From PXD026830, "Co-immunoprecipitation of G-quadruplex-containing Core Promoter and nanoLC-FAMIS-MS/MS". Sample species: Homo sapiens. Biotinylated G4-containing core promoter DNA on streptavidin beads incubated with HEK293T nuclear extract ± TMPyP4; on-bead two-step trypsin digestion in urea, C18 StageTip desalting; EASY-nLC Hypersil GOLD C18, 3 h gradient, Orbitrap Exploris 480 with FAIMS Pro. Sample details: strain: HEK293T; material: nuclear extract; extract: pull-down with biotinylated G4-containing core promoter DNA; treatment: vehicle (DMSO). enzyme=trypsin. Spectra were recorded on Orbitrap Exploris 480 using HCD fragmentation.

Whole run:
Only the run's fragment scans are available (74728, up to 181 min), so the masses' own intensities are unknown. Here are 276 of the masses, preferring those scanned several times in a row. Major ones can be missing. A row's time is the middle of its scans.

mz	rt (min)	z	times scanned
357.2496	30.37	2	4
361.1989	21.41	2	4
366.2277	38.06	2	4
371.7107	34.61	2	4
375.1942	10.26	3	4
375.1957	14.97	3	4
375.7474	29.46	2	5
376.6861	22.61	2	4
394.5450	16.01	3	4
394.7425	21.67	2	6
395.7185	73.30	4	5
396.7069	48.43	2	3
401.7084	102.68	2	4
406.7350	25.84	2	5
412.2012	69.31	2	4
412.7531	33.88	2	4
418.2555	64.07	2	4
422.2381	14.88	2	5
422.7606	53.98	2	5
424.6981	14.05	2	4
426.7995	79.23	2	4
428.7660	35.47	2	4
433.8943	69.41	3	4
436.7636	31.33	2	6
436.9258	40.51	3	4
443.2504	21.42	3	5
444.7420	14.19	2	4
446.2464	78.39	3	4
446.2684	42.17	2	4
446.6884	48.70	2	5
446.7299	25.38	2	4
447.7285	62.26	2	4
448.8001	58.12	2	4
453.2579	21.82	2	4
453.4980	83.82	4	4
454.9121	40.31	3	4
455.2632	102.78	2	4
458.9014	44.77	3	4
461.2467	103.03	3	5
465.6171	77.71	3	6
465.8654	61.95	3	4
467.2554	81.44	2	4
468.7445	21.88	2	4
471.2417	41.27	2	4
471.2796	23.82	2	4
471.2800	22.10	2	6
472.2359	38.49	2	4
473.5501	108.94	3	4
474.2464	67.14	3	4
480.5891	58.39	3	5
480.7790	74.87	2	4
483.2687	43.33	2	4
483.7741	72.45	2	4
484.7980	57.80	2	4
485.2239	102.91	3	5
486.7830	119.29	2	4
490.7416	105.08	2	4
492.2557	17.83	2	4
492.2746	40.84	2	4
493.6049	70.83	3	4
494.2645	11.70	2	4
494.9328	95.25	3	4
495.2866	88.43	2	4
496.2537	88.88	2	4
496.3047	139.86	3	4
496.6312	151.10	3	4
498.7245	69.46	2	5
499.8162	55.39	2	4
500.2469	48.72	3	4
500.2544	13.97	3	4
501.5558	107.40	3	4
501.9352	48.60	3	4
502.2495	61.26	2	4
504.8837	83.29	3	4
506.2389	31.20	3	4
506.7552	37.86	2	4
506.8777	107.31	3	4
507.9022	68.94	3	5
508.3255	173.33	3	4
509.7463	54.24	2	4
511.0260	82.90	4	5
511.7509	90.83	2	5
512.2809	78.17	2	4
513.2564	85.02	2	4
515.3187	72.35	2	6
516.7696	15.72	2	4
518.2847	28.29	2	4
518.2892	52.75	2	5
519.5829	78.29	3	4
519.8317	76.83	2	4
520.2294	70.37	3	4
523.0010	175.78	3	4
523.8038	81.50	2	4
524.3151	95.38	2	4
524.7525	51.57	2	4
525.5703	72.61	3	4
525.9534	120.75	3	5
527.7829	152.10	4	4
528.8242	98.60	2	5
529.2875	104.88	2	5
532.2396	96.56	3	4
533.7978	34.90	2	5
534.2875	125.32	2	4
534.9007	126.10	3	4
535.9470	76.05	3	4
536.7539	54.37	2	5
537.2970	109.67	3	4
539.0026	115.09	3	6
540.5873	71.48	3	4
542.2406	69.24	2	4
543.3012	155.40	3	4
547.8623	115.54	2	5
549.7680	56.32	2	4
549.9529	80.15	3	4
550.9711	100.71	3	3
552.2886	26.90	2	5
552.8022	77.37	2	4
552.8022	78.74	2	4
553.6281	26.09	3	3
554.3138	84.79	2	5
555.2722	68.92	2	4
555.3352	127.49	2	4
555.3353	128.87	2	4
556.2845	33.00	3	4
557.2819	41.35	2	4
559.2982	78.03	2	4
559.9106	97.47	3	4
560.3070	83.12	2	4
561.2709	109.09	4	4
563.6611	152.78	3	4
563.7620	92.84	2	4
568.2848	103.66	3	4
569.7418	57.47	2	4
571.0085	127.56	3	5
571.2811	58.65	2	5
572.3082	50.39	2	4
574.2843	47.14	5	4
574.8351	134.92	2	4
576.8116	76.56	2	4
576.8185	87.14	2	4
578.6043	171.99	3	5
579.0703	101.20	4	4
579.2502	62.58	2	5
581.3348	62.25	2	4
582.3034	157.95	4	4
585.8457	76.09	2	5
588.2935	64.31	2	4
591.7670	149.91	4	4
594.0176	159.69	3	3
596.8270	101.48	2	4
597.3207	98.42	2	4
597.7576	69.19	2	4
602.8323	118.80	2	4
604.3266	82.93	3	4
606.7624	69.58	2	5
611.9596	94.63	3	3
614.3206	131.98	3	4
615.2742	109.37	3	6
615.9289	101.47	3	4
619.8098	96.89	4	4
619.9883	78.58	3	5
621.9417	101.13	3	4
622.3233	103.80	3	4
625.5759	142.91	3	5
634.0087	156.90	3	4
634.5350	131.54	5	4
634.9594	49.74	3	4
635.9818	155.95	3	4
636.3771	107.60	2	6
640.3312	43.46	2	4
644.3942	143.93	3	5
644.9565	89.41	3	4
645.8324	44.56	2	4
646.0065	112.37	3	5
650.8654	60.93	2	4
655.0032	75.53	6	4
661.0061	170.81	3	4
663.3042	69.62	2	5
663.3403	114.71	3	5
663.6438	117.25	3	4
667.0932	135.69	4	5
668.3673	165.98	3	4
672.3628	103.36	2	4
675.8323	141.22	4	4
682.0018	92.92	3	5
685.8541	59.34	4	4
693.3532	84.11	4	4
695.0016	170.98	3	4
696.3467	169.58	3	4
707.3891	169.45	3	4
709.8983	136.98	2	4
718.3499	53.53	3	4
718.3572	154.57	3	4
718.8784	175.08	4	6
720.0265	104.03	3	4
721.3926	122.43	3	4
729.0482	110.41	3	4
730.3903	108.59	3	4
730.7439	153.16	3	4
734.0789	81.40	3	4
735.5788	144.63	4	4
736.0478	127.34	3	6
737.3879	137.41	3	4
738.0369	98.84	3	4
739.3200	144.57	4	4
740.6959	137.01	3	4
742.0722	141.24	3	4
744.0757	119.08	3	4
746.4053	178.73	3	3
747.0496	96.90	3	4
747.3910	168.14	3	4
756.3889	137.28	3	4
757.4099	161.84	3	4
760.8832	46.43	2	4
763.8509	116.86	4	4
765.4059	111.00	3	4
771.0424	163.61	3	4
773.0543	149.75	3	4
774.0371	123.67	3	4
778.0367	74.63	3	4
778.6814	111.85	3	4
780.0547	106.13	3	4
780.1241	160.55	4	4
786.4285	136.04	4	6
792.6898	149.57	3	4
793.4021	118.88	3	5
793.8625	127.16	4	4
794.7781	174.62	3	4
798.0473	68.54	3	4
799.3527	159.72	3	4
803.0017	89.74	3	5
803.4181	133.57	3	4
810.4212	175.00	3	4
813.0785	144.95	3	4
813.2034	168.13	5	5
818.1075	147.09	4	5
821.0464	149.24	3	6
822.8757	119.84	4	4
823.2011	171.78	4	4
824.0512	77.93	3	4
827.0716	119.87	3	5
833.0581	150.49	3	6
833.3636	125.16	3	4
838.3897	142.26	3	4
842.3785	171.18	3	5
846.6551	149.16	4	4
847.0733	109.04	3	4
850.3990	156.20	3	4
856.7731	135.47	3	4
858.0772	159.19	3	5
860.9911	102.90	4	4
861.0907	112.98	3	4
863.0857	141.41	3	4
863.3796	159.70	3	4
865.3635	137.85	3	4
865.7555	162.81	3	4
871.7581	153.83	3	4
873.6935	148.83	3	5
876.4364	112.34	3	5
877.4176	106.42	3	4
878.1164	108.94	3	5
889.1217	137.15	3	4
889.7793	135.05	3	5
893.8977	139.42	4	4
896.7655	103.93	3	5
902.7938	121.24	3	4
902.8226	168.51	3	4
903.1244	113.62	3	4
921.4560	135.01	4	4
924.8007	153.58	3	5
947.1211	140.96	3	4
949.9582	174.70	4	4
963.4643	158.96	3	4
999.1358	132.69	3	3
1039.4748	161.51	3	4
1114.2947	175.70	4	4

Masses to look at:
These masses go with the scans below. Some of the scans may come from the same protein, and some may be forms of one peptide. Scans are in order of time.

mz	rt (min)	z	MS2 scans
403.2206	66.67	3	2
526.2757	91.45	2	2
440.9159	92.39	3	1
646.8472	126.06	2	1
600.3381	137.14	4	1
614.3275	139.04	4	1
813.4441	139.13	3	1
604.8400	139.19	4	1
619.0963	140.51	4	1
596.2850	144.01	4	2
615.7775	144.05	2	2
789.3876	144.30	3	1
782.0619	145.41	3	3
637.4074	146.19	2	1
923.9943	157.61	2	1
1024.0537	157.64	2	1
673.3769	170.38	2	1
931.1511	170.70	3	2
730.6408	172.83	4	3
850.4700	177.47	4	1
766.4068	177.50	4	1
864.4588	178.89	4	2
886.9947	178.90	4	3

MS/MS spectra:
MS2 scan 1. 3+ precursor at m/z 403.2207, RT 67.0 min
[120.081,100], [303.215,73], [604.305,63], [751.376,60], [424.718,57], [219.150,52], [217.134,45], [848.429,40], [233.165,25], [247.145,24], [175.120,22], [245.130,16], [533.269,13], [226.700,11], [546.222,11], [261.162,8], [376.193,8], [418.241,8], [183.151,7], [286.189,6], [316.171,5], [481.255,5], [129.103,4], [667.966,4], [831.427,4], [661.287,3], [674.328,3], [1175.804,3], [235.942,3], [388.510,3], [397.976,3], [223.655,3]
Peptide: VFLPFADDKR - 99%
Protein: X-ray repair cross-complementing protein 6 (XRCC6, P12956)
Ion assignments: 120.08 F immonium, 303.22 y2, 604.31 y5, 751.38 y6, 424.72 y7++, 219.15 a2, 217.13 PF-CO internal, 848.43 y7, 233.17 FL-CO internal, 247.15 b2, 175.12 y1, 245.13 PF internal, 533.27 y4, 546.22 PFADD internal, 261.16 FL internal, 376.19 y6++, 418.24 y3, 286.19 y2-NH3, 481.26 y8++

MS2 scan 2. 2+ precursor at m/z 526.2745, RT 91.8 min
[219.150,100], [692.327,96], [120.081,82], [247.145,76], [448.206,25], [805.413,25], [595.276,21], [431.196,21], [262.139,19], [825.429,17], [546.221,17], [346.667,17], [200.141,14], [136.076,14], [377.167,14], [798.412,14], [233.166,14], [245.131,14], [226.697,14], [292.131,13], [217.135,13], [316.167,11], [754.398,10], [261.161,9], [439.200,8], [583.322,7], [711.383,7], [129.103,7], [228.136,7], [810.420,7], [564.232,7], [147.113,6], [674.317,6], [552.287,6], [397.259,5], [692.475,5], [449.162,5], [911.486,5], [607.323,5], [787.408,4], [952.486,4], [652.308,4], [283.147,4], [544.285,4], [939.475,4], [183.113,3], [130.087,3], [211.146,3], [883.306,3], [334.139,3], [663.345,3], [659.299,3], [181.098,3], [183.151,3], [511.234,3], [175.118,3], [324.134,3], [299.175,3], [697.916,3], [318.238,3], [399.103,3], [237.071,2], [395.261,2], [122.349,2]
Compared with scan 1, this peptide measures about 156.11 Da lighter. Recurring here: scan 1's b2. Moved by the same mass: that scan's y2 to 147.11 (y1 here), y3 to 262.14 (y2 here), y4 to 377.17 (y3 here), y5 to 448.21 (y4 here), y6 to 595.28 (y5 here).
Peptide: VFLPFADDK - 99%
Protein: X-ray repair cross-complementing protein 6 (XRCC6, P12956)
Ion assignments: 219.15 a2, 692.33 y6, 120.08 F immonium, 247.15 b2, 448.21 y4, 805.41 y7, 595.28 y5, 431.20 PFAD internal, 262.14 y2, 546.22 PFADD internal, 346.67 y6++, 377.17 y3, 233.17 FL-CO internal, 245.13 PF internal, 217.14 PF-CO internal, 316.17 PFA internal, 261.16 FL internal, 129.10 y1-H2O, 147.11 y1, 674.32 y6-H2O, 787.41 y7-H2O, 952.49 y8, 130.09 y1-NH3, 211.15 LP internal, 334.14 FAD internal, 183.15 LP-CO internal

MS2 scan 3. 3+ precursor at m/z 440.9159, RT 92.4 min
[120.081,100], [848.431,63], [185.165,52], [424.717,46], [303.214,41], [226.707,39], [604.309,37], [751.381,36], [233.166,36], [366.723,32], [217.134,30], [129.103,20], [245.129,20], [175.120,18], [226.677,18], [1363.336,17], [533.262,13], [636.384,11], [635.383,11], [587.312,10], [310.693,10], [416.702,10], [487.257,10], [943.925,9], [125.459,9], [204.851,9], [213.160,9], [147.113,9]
Relative to scan 1, the neutral mass is about 113.09 Da heavier. Shared peaks include scan 1's y1, y2, y4, y5, y6, y7 and y7++.
Peptide: LVFLPFADDKR - 99%
Protein: X-ray repair cross-complementing protein 6 (XRCC6, P12956)
Ion assignments: 120.08 F immonium, 848.43 y7, 185.17 a2, 424.72 y7++, 303.21 y2, 604.31 y5, 751.38 y6, 217.13 PF-CO internal, 245.13 PF internal, 175.12 y1, 533.26 y4, 213.16 b2

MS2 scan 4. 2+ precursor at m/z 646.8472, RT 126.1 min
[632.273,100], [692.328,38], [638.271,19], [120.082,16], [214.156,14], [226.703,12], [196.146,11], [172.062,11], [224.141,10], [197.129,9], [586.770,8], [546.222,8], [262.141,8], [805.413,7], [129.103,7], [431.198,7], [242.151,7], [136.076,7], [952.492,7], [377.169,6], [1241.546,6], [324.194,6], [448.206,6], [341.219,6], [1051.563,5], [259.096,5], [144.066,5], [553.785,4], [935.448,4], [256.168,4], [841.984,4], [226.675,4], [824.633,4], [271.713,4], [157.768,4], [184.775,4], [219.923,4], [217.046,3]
Against scan 2, this peptide measures about 241.15 Da heavier. The peaks in common include that scan's y2, y3, y4, y6 and y7.
Peptide: QLVFLPFADDK - 99%
Protein: X-ray repair cross-complementing protein 6 (XRCC6, P12956)
Ion assignments: 692.33 y6, 120.08 F immonium, 214.16 a2, 224.14 b2-H2O, 546.22 PFADD internal, 262.14 y2, 805.41 y7, 129.10 y1-H2O, 242.15 b2, 377.17 y3, 324.19 b3-NH3, 448.21 y4, 341.22 b3, 935.45 y8-NH3

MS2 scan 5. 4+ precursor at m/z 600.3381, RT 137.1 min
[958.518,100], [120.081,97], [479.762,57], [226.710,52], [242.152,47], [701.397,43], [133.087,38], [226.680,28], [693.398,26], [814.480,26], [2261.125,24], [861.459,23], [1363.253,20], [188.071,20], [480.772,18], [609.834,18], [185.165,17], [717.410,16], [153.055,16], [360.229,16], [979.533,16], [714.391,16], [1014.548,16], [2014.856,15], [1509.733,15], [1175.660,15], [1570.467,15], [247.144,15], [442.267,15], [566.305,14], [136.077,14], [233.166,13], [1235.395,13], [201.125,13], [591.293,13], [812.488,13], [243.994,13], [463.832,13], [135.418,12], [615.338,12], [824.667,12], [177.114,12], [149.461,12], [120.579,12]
Peptide: IQVTPPGFQLVFLPFAD[-18.0106]DKRK - 20%; else IQVTPPGFQLVFLPFADD[-18.0106]KRK - 20%
Same sequence; the site is what is uncertain.
Protein: X-ray repair cross-complementing protein 6 (XRCC6, P12956), if the peptide is right
Ion assignments for the first candidate: 958.52 y8, 120.08 F immonium, 479.76 y8++, 242.15 b2, 693.40 b7, 861.46 y7, 609.83 y10++, 360.23 LVF internal, 714.39 y6, 442.27 b4

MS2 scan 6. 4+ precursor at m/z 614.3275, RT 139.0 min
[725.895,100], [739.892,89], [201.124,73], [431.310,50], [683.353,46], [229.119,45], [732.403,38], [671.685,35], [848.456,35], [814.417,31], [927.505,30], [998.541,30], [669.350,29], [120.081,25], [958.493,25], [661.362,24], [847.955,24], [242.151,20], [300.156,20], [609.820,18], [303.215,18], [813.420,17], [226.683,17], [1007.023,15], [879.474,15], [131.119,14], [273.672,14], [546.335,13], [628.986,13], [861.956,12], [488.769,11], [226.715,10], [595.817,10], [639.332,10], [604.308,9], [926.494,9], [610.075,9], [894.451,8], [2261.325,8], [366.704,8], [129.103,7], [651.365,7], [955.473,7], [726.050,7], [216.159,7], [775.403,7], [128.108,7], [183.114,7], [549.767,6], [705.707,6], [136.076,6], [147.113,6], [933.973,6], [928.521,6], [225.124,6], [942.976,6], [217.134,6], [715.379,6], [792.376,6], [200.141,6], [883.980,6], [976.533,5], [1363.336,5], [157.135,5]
Peptide: none found

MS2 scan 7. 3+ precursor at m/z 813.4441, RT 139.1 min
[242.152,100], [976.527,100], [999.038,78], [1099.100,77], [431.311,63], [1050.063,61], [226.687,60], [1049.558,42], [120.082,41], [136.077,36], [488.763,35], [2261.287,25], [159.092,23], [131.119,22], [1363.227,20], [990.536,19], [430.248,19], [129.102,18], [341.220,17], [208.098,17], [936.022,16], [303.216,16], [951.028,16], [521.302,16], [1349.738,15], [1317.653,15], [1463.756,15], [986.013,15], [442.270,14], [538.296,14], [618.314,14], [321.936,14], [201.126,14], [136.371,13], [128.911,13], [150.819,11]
Peptide: unidentified

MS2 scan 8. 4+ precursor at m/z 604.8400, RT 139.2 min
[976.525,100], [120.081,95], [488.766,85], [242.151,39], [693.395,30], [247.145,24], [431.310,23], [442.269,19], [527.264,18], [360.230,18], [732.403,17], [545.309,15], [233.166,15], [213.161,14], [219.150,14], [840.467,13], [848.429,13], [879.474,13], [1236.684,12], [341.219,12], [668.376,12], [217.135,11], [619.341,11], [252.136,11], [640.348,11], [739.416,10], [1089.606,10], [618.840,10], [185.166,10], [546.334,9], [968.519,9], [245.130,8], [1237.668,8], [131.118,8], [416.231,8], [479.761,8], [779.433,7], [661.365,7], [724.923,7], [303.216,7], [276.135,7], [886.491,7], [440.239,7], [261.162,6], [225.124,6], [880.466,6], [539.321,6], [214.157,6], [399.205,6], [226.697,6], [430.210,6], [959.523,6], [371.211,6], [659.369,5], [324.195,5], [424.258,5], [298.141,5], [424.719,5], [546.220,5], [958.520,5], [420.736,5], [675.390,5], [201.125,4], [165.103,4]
Peptide: IQVTPPGFQLVFLPFADDKRK - 99%
Protein: X-ray repair cross-complementing protein 6 (XRCC6, P12956)
Ion assignments: 976.53 y8, 120.08 F immonium, 488.77 y8++, 242.15 b2, 693.40 b7, 247.15 VF internal, 431.31 y3, 442.27 b4, 527.26 PPGFQ internal, 360.23 LVF internal, 732.40 y6, 545.31 y9++, 233.17 FL-CO internal, 213.16 LV internal, 219.15 VF-CO internal, 840.47 b8, 879.47 y7, 1236.68 y10, 341.22 b3, 668.38 y11++, 217.14 PF-CO internal, 619.34 b6-NH3, 252.14 PPG internal, 640.35 PPGFQL internal, 1089.61 y9, 618.84 y10++, 185.17 LV-CO internal, 546.33 y4, 968.52 b9, 245.13 PF internal, 479.76 y8-H2O++, 661.37 y5, 724.92 y12++, 303.22 y2, 276.14 FQ internal, 440.24 y7++, 261.16 FL internal, 225.12 b2-NH3, 539.32 b5, 214.16 a2, 399.21 PPGF internal, 430.21 PGFQ internal, 659.37 y11-H2O++, 324.20 b3-NH3, 424.26 b4-H2O, 546.22 PFADD internal, 958.52 y8-H2O, 675.39 b7-H2O, 201.13 VT internal

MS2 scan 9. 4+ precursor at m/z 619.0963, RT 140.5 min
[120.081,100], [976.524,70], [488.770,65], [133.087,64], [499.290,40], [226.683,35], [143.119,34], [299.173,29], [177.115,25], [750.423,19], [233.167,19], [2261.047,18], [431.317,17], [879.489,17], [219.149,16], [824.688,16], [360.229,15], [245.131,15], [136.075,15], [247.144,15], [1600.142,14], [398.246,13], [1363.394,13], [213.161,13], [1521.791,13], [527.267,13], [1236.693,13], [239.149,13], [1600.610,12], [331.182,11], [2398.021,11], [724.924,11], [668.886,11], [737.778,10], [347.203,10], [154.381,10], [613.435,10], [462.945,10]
Peptide: [+57.0215]-IQVTPPGFQLVFLPFADDKRK - 40%
Protein: X-ray repair cross-complementing protein 6 (XRCC6, P12956), if the peptide is right
Ion assignments: 120.08 F immonium, 976.52 y8, 488.77 y8++, 499.29 b4, 143.12 a1, 299.17 b2, 750.42 b7, 431.32 y3, 879.49 b8-H2O, 360.23 LVF internal, 245.13 PF internal, 247.14 VF internal, 398.25 b3, 213.16 LV internal, 527.27 PPGFQ internal, 1236.69 y10, 331.18 y5++, 724.92 y12++

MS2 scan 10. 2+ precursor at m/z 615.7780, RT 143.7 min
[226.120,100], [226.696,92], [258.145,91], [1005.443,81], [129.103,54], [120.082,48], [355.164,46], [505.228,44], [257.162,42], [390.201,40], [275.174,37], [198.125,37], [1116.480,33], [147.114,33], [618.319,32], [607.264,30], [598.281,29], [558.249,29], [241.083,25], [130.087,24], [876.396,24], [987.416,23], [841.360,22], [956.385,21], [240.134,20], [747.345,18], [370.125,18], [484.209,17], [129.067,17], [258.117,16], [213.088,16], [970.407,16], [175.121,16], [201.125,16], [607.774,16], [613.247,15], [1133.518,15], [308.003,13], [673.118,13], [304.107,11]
Peptide: PQEEELDDQK - 99%
Protein: X-ray repair cross-complementing protein 6 (XRCC6, P12956)
Ion assignments: 226.12 b2, 258.15 y2-NH3, 1005.44 y8, 129.10 y1-H2O, 355.16 b3, 505.23 y4, 257.16 y2-H2O, 390.20 y3, 275.17 y2, 198.13 a2, 1116.48 y9-NH3, 147.11 y1, 618.32 y5, 607.26 parent-NH3++, 558.25 y9-H2O++, 130.09 y1-NH3, 876.40 y7, 987.42 y8-H2O, 841.36 b7, 956.39 b8, 747.35 y6, 484.21 b4, 613.25 b5, 1133.52 y9

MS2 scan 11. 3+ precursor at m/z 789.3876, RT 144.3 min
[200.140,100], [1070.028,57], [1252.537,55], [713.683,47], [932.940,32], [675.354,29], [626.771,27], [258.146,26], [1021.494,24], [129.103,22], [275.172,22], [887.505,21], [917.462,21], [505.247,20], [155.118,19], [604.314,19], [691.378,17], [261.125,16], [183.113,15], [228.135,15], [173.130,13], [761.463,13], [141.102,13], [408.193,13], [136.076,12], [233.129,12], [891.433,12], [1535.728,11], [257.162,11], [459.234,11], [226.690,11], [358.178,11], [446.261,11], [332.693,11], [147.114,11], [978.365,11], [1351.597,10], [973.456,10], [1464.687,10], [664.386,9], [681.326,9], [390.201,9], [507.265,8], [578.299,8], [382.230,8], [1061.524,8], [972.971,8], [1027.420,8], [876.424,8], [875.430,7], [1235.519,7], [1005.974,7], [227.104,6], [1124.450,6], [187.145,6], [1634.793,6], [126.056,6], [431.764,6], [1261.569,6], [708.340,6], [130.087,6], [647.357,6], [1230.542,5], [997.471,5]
Compared with scan 10, this peptide measures about 1135.60 Da heavier. Shared peaks include scan 10's y1, y2 and y3.
Peptide: NIPPYFVALVPQEEELDDQK + a sodium ion in place of a proton (+21.982 Da) (site open) - 90%
Protein: X-ray repair cross-complementing protein 6 (XRCC6, P12956)
Ion assignments: 200.14 a2, 1070.03 y18++, 1252.54 y10, 713.68 y18+++, 675.35 PPYFVA internal, 626.77 y10++, 258.15 y2-NH3, 1021.49 y17++, 129.10 y1-H2O, 275.17 y2, 505.25 PPYF internal, 604.31 PPYFV internal, 261.13 PY internal, 228.14 b2, 408.19 PYF internal, 136.08 Y immonium, 233.13 PY-CO internal, 891.43 y15++, 1535.73 y13, 257.16 y2-H2O, 358.18 PPY internal, 147.11 y1, 1351.60 y11, 1464.69 y12, 390.20 y3, 507.27 PYFV internal, 578.30 PYFVA internal, 972.97 y16++, 1027.42 y8, 1235.52 y10-NH3, 1634.79 y14, 130.09 y1-NH3

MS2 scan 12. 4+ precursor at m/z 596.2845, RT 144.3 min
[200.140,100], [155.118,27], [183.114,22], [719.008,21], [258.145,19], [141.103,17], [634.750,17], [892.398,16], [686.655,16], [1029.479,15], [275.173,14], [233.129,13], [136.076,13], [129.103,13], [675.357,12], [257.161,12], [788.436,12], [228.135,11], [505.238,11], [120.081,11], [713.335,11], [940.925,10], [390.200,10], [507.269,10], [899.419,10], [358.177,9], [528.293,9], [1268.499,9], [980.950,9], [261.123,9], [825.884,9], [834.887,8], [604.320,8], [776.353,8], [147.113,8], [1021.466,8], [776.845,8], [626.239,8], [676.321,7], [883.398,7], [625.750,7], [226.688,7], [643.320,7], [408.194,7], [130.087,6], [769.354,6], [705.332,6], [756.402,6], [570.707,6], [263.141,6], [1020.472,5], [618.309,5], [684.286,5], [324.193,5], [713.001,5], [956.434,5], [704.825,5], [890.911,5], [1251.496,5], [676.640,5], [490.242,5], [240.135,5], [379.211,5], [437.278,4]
Relative to scan 11, this peptide measures about 15.97 Da heavier. The peaks in common include scan 11's b2, y1, y2 and y3. Shifted by that mass, divided by the ion's charge: that scan's y10 to 1268.50, y10++ to 634.75, y15++ to 899.42, y16++ to 980.95, y17++ to 1029.48.
Peptide: NIPPYFVALVPQEEELDDQK with a calcium ion in place of two protons (+37.947 Da) (unlocalised) - 90%
Protein: X-ray repair cross-complementing protein 6 (XRCC6, P12956)
Ion assignments: 200.14 a2, 258.15 y2-NH3, 634.75 y10++, 1029.48 y17++, 275.17 y2, 233.13 PY-CO internal, 136.08 Y immonium, 129.10 y1-H2O, 257.16 y2-H2O, 228.14 b2, 120.08 F immonium, 390.20 y3, 899.42 y15++, 358.18 PPY internal, 1268.50 y10, 980.95 y16++, 261.12 PY internal, 825.88 y14++, 776.35 y13++, 147.11 y1, 626.24 y10-NH3++, 625.75 y10-H2O++, 408.19 PYF internal, 130.09 y1-NH3, 1020.47 y17-H2O++, 618.31 y5, 684.29 y11++, 890.91 y15-NH3++

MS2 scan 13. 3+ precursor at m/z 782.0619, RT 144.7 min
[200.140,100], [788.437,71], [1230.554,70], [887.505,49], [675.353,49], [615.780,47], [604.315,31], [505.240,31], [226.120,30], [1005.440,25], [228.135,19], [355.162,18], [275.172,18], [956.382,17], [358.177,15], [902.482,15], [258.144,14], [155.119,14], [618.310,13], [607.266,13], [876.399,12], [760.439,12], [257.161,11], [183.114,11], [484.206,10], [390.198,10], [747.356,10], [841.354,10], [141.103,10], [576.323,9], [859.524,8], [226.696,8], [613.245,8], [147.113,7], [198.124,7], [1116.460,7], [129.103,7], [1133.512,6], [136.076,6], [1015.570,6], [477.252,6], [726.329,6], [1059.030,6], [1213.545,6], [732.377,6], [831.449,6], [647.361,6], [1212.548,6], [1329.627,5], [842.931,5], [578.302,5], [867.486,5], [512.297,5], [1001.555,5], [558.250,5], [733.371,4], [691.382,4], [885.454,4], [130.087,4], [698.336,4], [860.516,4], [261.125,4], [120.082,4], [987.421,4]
Against scan 11, this peptide measures about 21.98 Da lighter. Shared peaks include that scan's b2, y1, y2 and y3. Shifted by that mass, divided by the ion's charge: that scan's y8 to 1005.44, y10 to 1230.55, y10++ to 615.78, y11 to 1329.63, y18++ to 1059.03.
Peptide: NIPPYFVALVPQEEELDDQK - 99%
Protein: X-ray repair cross-complementing protein 6 (XRCC6, P12956)
Ion assignments: 200.14 a2, 1230.55 y10, 675.35 PPYFVA internal, 615.78 y10++, 604.32 PPYFV internal, 226.12 PQ internal, 1005.44 y8, 228.14 b2, 355.16 PQE internal, 275.17 y2, 358.18 PPY internal, 902.48 b8, 258.14 y2-NH3, 618.31 y5, 607.27 y10-NH3++, 876.40 y7, 257.16 y2-H2O, 484.21 PQEE internal, 390.20 y3, 747.36 y6, 147.11 y1, 198.12 PQ-CO internal, 129.10 y1-H2O, 1133.51 y9, 136.08 Y immonium, 1015.57 b9, 726.33 PQEEEL internal, 1059.03 y18++, 1213.55 y10-H2O isotope, 732.38 b6, 831.45 b7, 1212.55 y10-H2O, 1329.63 y11, 578.30 PYFVA internal, 558.25 y9-H2O++, 691.38 PYFVAL internal, 885.45 b8-NH3, 130.09 y1-NH3, 261.13 PY internal, 120.08 F immonium, 987.42 y8-H2O

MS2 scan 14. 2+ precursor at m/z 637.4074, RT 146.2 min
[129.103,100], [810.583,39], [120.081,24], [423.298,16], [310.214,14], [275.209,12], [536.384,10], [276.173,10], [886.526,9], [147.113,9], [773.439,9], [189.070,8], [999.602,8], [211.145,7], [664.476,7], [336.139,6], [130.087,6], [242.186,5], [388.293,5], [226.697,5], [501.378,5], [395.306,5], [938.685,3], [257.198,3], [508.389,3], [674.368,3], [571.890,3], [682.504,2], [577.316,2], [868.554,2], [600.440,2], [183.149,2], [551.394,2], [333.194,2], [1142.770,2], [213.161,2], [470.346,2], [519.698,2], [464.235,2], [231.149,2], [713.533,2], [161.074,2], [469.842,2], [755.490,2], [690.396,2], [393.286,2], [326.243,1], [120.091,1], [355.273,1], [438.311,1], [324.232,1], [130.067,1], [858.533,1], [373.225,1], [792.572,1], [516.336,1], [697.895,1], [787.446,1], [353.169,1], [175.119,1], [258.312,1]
Peptide: MGFKPLVLLKK - 99%
Protein: X-ray repair cross-complementing protein 6 (XRCC6, P12956)
Ion assignments: 129.10 y1-H2O, 810.58 y7, 120.08 F immonium, 423.30 PLVL internal, 310.21 PLV internal, 275.21 y2, 536.38 PLVLL internal, 276.17 FK internal, 886.53 b8, 147.11 y1, 773.44 b7, 189.07 b2, 999.60 b9, 211.15 PL internal, 664.48 PLVLLK internal, 336.14 b3, 130.09 y1-NH3, 242.19 LK internal, 388.29 y3, 501.38 y4, 938.69 y8, 257.20 y2-H2O, 674.37 b6, 571.89 y10++, 600.44 y5, 183.15 PL-CO internal, 333.19 GFK internal, 1142.77 y10, 213.16 LV internal, 470.35 y8++ isotope, 464.24 b4, 713.53 y6, 161.07 a2, 469.84 y8++, 326.24 LVL internal, 355.27 LLK internal, 438.31 KPLV internal, 858.53 a8, 373.23 FKP internal

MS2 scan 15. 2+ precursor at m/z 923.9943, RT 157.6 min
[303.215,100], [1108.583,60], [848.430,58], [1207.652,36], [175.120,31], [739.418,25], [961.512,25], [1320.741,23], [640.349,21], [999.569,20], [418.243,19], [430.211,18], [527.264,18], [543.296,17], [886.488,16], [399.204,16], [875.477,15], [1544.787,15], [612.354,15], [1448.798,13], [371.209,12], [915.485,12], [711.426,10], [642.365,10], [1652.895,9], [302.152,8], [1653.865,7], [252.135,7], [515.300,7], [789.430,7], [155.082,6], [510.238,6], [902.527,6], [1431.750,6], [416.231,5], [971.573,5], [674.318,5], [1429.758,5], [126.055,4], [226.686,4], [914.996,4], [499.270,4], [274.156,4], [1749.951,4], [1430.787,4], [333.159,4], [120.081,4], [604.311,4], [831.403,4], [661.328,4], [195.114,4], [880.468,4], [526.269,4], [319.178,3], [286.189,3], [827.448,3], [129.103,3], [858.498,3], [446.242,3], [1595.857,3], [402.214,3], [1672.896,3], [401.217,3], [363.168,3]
Compared with scan 3, this peptide measures about 526.25 Da heavier. Shared peaks include that scan's y1, y2, y5 and y7. Moved by the same mass: scan 3's b2 to 739.42 (b7 here).
Peptide: PPGFQLVFLPFADDKR - 99%
Protein: X-ray repair cross-complementing protein 6 (XRCC6, P12956)
Ion assignments: 303.22 y2, 1108.58 y9, 848.43 y7, 1207.65 y10, 175.12 y1, 739.42 b7, 961.51 y8, 1320.74 y11, 640.35 b6, 999.57 b9, 418.24 y3, 430.21 PGFQ internal, 527.26 b5, 543.30 PGFQL internal, 886.49 b8, 399.20 b4, 875.48 y15++, 1544.79 b14, 612.35 a6, 1448.80 y12, 371.21 a4, 915.49 parent-NH3++, 711.43 a7, 642.37 PGFQLV internal, 1652.90 y14, 302.15 PGF internal, 252.14 b3, 789.43 y13-H2O++, 155.08 PG internal, 510.24 b5-NH3, 971.57 a9, 674.32 PFADDK internal, 1429.76 b13, 915.00 parent-H2O++, 499.27 a5, 1749.95 y15, 1430.79 y12-H2O, 333.16 GFQ internal, 120.08 F immonium, 604.31 y5, 831.40 y7-NH3, 195.11 b2, 286.19 y2-NH3, 446.24 GFQL internal, 1595.86 y13, 1672.90 b15, 401.22 y3-NH3

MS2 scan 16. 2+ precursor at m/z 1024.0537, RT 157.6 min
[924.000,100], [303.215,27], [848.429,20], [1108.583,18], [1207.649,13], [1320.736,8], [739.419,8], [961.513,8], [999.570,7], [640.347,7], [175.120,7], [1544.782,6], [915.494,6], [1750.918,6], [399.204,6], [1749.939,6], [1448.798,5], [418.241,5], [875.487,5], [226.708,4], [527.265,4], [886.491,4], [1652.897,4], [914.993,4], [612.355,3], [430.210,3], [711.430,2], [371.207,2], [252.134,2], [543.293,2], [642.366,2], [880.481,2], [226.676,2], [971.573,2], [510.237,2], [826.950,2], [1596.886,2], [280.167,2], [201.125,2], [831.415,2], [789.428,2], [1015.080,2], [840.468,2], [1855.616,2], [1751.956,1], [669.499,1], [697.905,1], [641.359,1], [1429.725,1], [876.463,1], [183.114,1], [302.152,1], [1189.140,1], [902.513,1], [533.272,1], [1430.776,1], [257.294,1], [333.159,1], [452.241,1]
Compared with scan 15, the neutral mass is about 200.12 Da heavier. The peaks in common include that scan's y7, y8, y9, y10, y11, y12, y14 and y15. Moved by the same mass: that scan's b6 to 840.47 (b8 here).
Peptide: VTPPGFQLVFLPFADDKR - 99%
Protein: X-ray repair cross-complementing protein 6 (XRCC6, P12956)
Ion assignments: 924.00 y16++, 303.22 y2, 848.43 y7, 1108.58 y9, 1207.65 y10, 1320.74 y11, 961.51 y8, 640.35 PPGFQL internal, 175.12 y1, 915.49 y16-NH3++, 399.20 PPGF internal, 1749.94 y15, 1448.80 y12, 418.24 y3, 527.27 PPGFQ internal, 1652.90 y14, 914.99 y16-H2O++, 430.21 PGFQ internal, 252.13 PPG internal, 543.29 PGFQL internal, 642.37 PGFQLV internal, 826.95 y14++, 280.17 b3-H2O, 201.13 b2, 789.43 y13-H2O++, 840.47 b8, 183.11 b2-H2O, 302.15 PGF internal, 533.27 y4, 1430.78 y12-H2O, 333.16 GFQ internal

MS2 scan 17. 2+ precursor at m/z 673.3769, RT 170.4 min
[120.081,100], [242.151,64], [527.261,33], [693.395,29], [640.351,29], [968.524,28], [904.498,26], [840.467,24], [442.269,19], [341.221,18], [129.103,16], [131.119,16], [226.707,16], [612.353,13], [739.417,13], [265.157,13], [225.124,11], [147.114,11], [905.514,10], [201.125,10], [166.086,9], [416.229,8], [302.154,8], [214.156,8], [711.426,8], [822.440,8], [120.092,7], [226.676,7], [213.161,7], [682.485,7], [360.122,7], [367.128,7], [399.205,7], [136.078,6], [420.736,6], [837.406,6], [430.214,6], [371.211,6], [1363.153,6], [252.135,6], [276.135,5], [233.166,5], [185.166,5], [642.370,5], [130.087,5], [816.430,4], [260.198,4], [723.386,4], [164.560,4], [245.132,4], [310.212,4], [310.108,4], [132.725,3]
Relative to scan 8, the neutral mass is about 1070.59 Da lighter. The peaks in common include scan 8's b2, b3, b4, b7, b8 and b9. Shifted by that mass: that scan's y10 to 166.09 (y1 here).
Peptide: IQVTPPGFQLVF - 99%
Protein: X-ray repair cross-complementing protein 6 (XRCC6, P12956)
Ion assignments: 120.08 F immonium, 242.15 b2, 527.26 PPGFQ internal, 693.40 b7, 640.35 PPGFQL internal, 968.52 b9, 904.50 y8, 840.47 b8, 442.27 b4, 341.22 b3, 265.16 y2, 225.12 b2-NH3, 201.13 VT internal, 166.09 y1, 302.15 PGF internal, 214.16 a2, 213.16 LV internal, 399.21 PPGF internal, 430.21 PGFQ internal, 252.14 PPG internal, 276.14 FQ internal, 185.17 LV-CO internal

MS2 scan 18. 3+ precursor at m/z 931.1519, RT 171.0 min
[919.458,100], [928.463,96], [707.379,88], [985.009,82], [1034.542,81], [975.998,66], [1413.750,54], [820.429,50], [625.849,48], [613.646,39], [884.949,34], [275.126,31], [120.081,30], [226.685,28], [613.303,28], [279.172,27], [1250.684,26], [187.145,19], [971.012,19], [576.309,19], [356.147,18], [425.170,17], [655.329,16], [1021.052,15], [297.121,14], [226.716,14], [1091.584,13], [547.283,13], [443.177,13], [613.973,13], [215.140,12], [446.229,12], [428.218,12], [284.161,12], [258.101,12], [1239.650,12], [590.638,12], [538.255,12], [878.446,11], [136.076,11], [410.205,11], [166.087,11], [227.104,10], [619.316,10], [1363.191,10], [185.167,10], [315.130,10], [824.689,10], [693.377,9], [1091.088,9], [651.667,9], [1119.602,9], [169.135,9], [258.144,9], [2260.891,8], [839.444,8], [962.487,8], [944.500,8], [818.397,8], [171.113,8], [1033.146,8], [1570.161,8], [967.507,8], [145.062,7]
Peptide: HHYLRPSLFVYPEESLVIGSSTLF - 99%
Protein: X-ray repair cross-complementing protein 6 (XRCC6, P12956)
Ion assignments: 919.46 b15-H2O++, 928.46 b15++, 707.38 b5, 985.01 b16++, 1034.54 b17++, 976.00 b16-H2O++, 1413.75 b11, 820.43 b13++, 625.85 b10++, 884.95 b14++, 275.13 b2, 120.08 F immonium, 279.17 y2, 1250.68 b10, 187.15 TL-CO internal, 576.31 b9++, 356.15 PEE internal, 655.33 PEESLV internal, 1091.58 b18++ isotope, 443.18 PEES internal, 215.14 TL internal, 446.23 b7++, 136.08 Y immonium, 166.09 y1, 227.10 PE internal, 1091.09 b18++, 1119.60 b19++, 258.14 IGS internal, 171.11 IG internal, 145.06 GS internal

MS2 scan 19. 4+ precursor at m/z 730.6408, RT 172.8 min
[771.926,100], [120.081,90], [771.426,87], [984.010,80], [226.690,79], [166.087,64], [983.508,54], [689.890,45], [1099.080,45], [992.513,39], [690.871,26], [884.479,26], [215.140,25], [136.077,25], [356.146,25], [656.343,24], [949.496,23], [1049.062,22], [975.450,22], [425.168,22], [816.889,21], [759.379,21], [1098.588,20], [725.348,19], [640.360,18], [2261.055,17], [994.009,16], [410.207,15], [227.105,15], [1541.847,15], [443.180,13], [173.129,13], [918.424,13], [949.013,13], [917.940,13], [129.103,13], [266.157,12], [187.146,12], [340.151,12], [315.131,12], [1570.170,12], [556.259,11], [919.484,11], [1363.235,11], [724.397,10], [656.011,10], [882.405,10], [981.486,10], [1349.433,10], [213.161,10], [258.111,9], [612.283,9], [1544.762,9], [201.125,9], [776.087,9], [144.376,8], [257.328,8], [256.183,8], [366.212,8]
Against scan 18, the neutral mass is about 128.10 Da heavier. Recurring here: scan 18's y1. Shifted by that mass, divided by the ion's charge: that scan's b9++ to 640.36 (b10++ here), b10++ to 689.89 (b11++ here), b11 to 1541.85 (b12 here), b13++ to 884.48 (b14++ here), b15++ to 992.51 (b16++ here).
Peptide: KHHYLRPSLFVYPEESLVIGSSTLF - 90%
Protein: X-ray repair cross-complementing protein 6 (XRCC6, P12956)
Ion assignments: 771.93 b12++ isotope, 120.08 F immonium, 771.43 b12++, 984.01 b16-NH3++, 166.09 y1, 983.51 b16-H2O++, 689.89 b11++, 992.51 b16++, 884.48 b14++, 215.14 TL internal, 136.08 Y immonium, 356.15 PEE internal, 1049.06 b17++, 1098.59 b18++, 640.36 b10++, 410.21 FVY internal, 227.11 PE internal, 1541.85 b12, 443.18 PEES internal, 173.13 SL-CO internal, 266.16 b2, 187.15 TL-CO internal, 724.40 y7, 213.16 LV internal, 201.13 SL internal

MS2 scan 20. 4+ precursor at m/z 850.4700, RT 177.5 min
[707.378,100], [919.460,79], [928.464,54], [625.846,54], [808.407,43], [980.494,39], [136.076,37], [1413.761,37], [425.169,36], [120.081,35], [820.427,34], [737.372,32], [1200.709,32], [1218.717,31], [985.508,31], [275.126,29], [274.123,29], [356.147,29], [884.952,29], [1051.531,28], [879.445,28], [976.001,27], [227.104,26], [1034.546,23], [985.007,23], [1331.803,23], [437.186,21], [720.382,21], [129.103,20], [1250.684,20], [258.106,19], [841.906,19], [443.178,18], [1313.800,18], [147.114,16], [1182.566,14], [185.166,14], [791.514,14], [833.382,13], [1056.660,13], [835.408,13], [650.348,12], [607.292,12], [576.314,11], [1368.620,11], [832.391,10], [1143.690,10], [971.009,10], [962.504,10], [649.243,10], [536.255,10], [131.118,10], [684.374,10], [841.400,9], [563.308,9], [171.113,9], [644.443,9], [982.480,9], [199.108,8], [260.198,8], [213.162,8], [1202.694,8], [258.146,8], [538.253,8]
Peptide: HHYLRPSLFVYPEESLVIGSST[-18.0106]LFSALLIK - 35%; else HHYLRPSLFVYPEESLVIGSS[-18.0106]TLFSALLIK - 30%; else HHYLRPSLFVYPEESLVIGS[-18.0106]STLFSALLIK - 20%
Same sequence; the site is what is uncertain.
Protein: X-ray repair cross-complementing protein 6 (XRCC6, P12956)
Ion assignments for the first candidate: 707.38 b5, 919.46 b15-H2O++, 928.46 b15++, 625.85 b10++, 136.08 Y immonium, 1413.76 b11, 120.08 F immonium, 820.43 b13++, 1200.71 y12-H2O, 1218.72 y12, 985.51 b16++ isotope, 275.13 b2, 356.15 PEE internal, 884.95 b14++, 976.00 b16-H2O++, 227.10 PE internal, 1034.55 b17++, 985.01 b16++, 1331.80 y13, 129.10 y1-H2O, 1250.68 b10, 443.18 PEES internal, 1313.80 y13-H2O, 147.11 y1, 185.17 LV-CO internal, 791.51 y7, 1056.66 y10-H2O, 576.31 b9++, 1143.69 y11-H2O, 171.11 IG internal, 644.44 y6, 199.11 PE-CO internal, 260.20 y2, 213.16 LV internal, 258.15 IGS internal

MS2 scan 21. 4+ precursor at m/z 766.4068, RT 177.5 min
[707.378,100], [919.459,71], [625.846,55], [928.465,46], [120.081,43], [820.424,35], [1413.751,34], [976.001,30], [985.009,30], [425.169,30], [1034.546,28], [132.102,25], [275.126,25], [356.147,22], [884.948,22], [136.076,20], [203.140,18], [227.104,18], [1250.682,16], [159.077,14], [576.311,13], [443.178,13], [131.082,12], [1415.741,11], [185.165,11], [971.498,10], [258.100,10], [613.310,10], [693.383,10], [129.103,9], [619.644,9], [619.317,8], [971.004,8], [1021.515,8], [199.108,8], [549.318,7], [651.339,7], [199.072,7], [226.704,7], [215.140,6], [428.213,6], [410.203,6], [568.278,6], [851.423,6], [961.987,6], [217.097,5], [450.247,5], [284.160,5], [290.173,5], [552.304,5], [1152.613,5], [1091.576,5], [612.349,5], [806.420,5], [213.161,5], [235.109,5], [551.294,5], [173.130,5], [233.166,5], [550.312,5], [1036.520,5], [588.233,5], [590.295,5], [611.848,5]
Compared with scan 18, the neutral mass is about 271.16 Da heavier. The peaks in common include that scan's b10, b10++, b11, b13++, b14++, b15++, b16++ and b17++.
Peptide: HHYLRPSLFVYPEESLVIGSSTLFSAL - 99%
Protein: X-ray repair cross-complementing protein 6 (XRCC6, P12956)
Ion assignments: 707.38 b5, 919.46 b15-H2O++, 625.85 b10++, 928.47 b15++, 120.08 F immonium, 820.42 b13++, 1413.75 b11, 976.00 b16-H2O++, 985.01 b16++, 1034.55 b17++, 132.10 y1, 275.13 b2, 356.15 PEE internal, 884.95 b14++, 136.08 Y immonium, 203.14 y2, 227.10 PE internal, 1250.68 b10, 159.08 SA internal, 576.31 b9++, 443.18 PEES internal, 131.08 SA-CO internal, 185.17 LV-CO internal, 619.32 b15+++, 199.11 PE-CO internal, 215.14 TL internal, 217.10 FS-H2O internal, 290.17 y3, 213.16 LV internal, 235.11 FS internal, 590.30 b14+++

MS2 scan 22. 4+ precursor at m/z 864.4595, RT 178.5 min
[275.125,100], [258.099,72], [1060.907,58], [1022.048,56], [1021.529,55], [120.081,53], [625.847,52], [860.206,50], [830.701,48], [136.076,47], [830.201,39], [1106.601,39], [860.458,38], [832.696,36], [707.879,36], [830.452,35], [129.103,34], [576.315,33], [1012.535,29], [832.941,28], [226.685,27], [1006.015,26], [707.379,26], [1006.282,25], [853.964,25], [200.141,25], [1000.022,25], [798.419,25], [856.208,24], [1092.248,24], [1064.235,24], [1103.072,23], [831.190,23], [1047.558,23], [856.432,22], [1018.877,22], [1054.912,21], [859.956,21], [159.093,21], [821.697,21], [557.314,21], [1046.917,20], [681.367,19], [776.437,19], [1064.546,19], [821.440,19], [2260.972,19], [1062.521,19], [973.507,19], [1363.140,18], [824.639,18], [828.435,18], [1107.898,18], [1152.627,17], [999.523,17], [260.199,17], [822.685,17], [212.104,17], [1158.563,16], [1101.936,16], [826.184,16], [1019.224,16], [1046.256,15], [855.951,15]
Peptide: HHYLRPSLFVYPEESLVIGSSTLFSALLIK with a potassium ion in place of a proton (+37.956 Da) (unlocalised) - 40%
Protein: X-ray repair cross-complementing protein 6 (XRCC6, P12956), if the peptide is right
Ion assignments: 275.13 b2, 1060.91 y28+++, 1021.53 y19++, 120.08 F immonium, 625.85 b10++, 860.21 parent-NH3++++, 830.70 y29++++ 2nd isotope, 136.08 Y immonium, 830.20 y29++++, 1106.60 y29+++, 860.46 parent-NH3++++ isotope, 830.45 y29++++ isotope, 129.10 y1-H2O, 576.32 b9++, 1012.54 y19-H2O++, 707.38 b5, 1103.07 y20++, 859.96 parent-H2O++++, 1152.63 y21++, 260.20 y2

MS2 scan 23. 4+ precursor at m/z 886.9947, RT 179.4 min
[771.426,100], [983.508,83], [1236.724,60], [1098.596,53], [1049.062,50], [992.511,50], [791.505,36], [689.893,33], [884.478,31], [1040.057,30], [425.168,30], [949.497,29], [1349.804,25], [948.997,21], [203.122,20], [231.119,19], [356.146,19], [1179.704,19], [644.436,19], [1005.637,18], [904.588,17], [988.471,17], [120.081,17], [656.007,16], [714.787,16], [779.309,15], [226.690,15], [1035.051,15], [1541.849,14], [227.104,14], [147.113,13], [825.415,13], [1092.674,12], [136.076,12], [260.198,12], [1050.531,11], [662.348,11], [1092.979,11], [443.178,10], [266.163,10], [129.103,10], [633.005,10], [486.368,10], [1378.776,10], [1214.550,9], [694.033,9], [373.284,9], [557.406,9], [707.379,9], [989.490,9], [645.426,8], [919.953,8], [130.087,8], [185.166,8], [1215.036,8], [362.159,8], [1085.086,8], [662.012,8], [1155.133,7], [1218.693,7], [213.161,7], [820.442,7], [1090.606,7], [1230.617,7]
Against scan 19, this peptide measures about 625.42 Da heavier. Shared peaks include scan 19's b2, b11++, b12, b12++, b14++, b16++, b17++ and b18++. Moved by the same mass: that scan's y1 to 791.51 (y7 here), y7 to 1349.80 (y13 here).
Peptide: KHHYLRPSLFVYPEESLVIGSSTLFSALLIK - 99%
Protein: X-ray repair cross-complementing protein 6 (XRCC6, P12956)
Ion assignments: 771.43 b12++, 983.51 b16-H2O++, 1236.72 y12, 1098.60 b18++, 1049.06 b17++, 992.51 b16++, 791.51 y7, 689.89 b11++, 884.48 b14++, 1040.06 b17-H2O++, 949.50 b15++ isotope, 1349.80 y13, 949.00 b15++, 356.15 PEE internal, 1179.70 y11, 644.44 y6, 1005.64 y9, 904.59 y8, 120.08 F immonium, 1541.85 b12, 227.10 PE internal, 147.11 y1, 1092.67 y10, 136.08 Y immonium, 260.20 y2, 662.35 b5-NH3, 443.18 PEES internal, 266.16 b2, 129.10 y1-H2O, 633.01 b15+++, 486.37 y4, 1378.78 b11, 373.28 y3, 557.41 y5, 707.38 PSLFVY internal, 130.09 y1-NH3, 185.17 LV-CO internal, 662.01 b16+++, 1155.13 b19++, 213.16 LV internal

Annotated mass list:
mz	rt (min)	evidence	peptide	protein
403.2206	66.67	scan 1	VFLPFADDKR	XRCC6
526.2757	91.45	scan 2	VFLPFADDK	XRCC6
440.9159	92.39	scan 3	LVFLPFADDKR	XRCC6
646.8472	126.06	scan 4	QLVFLPFADDK	XRCC6
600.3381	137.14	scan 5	IQVTPPGFQLVFLPFAD[-18.0106]DKRK (only a guess)	XRCC6, if the peptide is right
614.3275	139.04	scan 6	not assigned	-
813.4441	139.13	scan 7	not assigned	-
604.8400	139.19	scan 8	IQVTPPGFQLVFLPFADDKRK	XRCC6
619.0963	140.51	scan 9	[+57.0215]-IQVTPPGFQLVFLPFADDKRK (only a guess)	XRCC6, if the peptide is right
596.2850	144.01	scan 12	NIPPYFVALVPQEEELDDQK with a calcium ion in place of two protons (+37.947 Da) (unlocalised)	XRCC6
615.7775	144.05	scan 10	PQEEELDDQK	XRCC6
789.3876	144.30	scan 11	NIPPYFVALVPQEEELDDQK with a sodium ion in place of a proton (+21.982 Da) (unlocalised)	XRCC6
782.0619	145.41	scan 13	NIPPYFVALVPQEEELDDQK	XRCC6
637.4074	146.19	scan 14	MGFKPLVLLKK	XRCC6
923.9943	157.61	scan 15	PPGFQLVFLPFADDKR	XRCC6
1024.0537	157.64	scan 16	VTPPGFQLVFLPFADDKR	XRCC6
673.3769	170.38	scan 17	IQVTPPGFQLVF	XRCC6
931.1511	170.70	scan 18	HHYLRPSLFVYPEESLVIGSSTLF	XRCC6
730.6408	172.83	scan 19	KHHYLRPSLFVYPEESLVIGSSTLF	XRCC6
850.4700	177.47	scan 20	HHYLRPSLFVYPEESLVIGSST[-18.0106]LFSALLIK (site uncertain)	XRCC6
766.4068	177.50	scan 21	HHYLRPSLFVYPEESLVIGSSTLFSAL	XRCC6
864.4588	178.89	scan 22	HHYLRPSLFVYPEESLVIGSSTLFSALLIK + a potassium ion in place of a proton (+37.956 Da) (site open) (only a guess)	XRCC6, if the peptide is right
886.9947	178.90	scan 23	KHHYLRPSLFVYPEESLVIGSSTLFSALLIK	XRCC6

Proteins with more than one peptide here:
- Scans 1, 2, 3, 4, 8, 10, 11, 12, 13, 14, 15, 16, 17, 18, 19, 20, 21 and 23: 16 peptides of X-ray repair cross-complementing protein 6 (XRCC6, P12956). These scans cover residues 348-388 and 405-445 of its 609 residues. Scans 5, 9 and 22 may belong here too.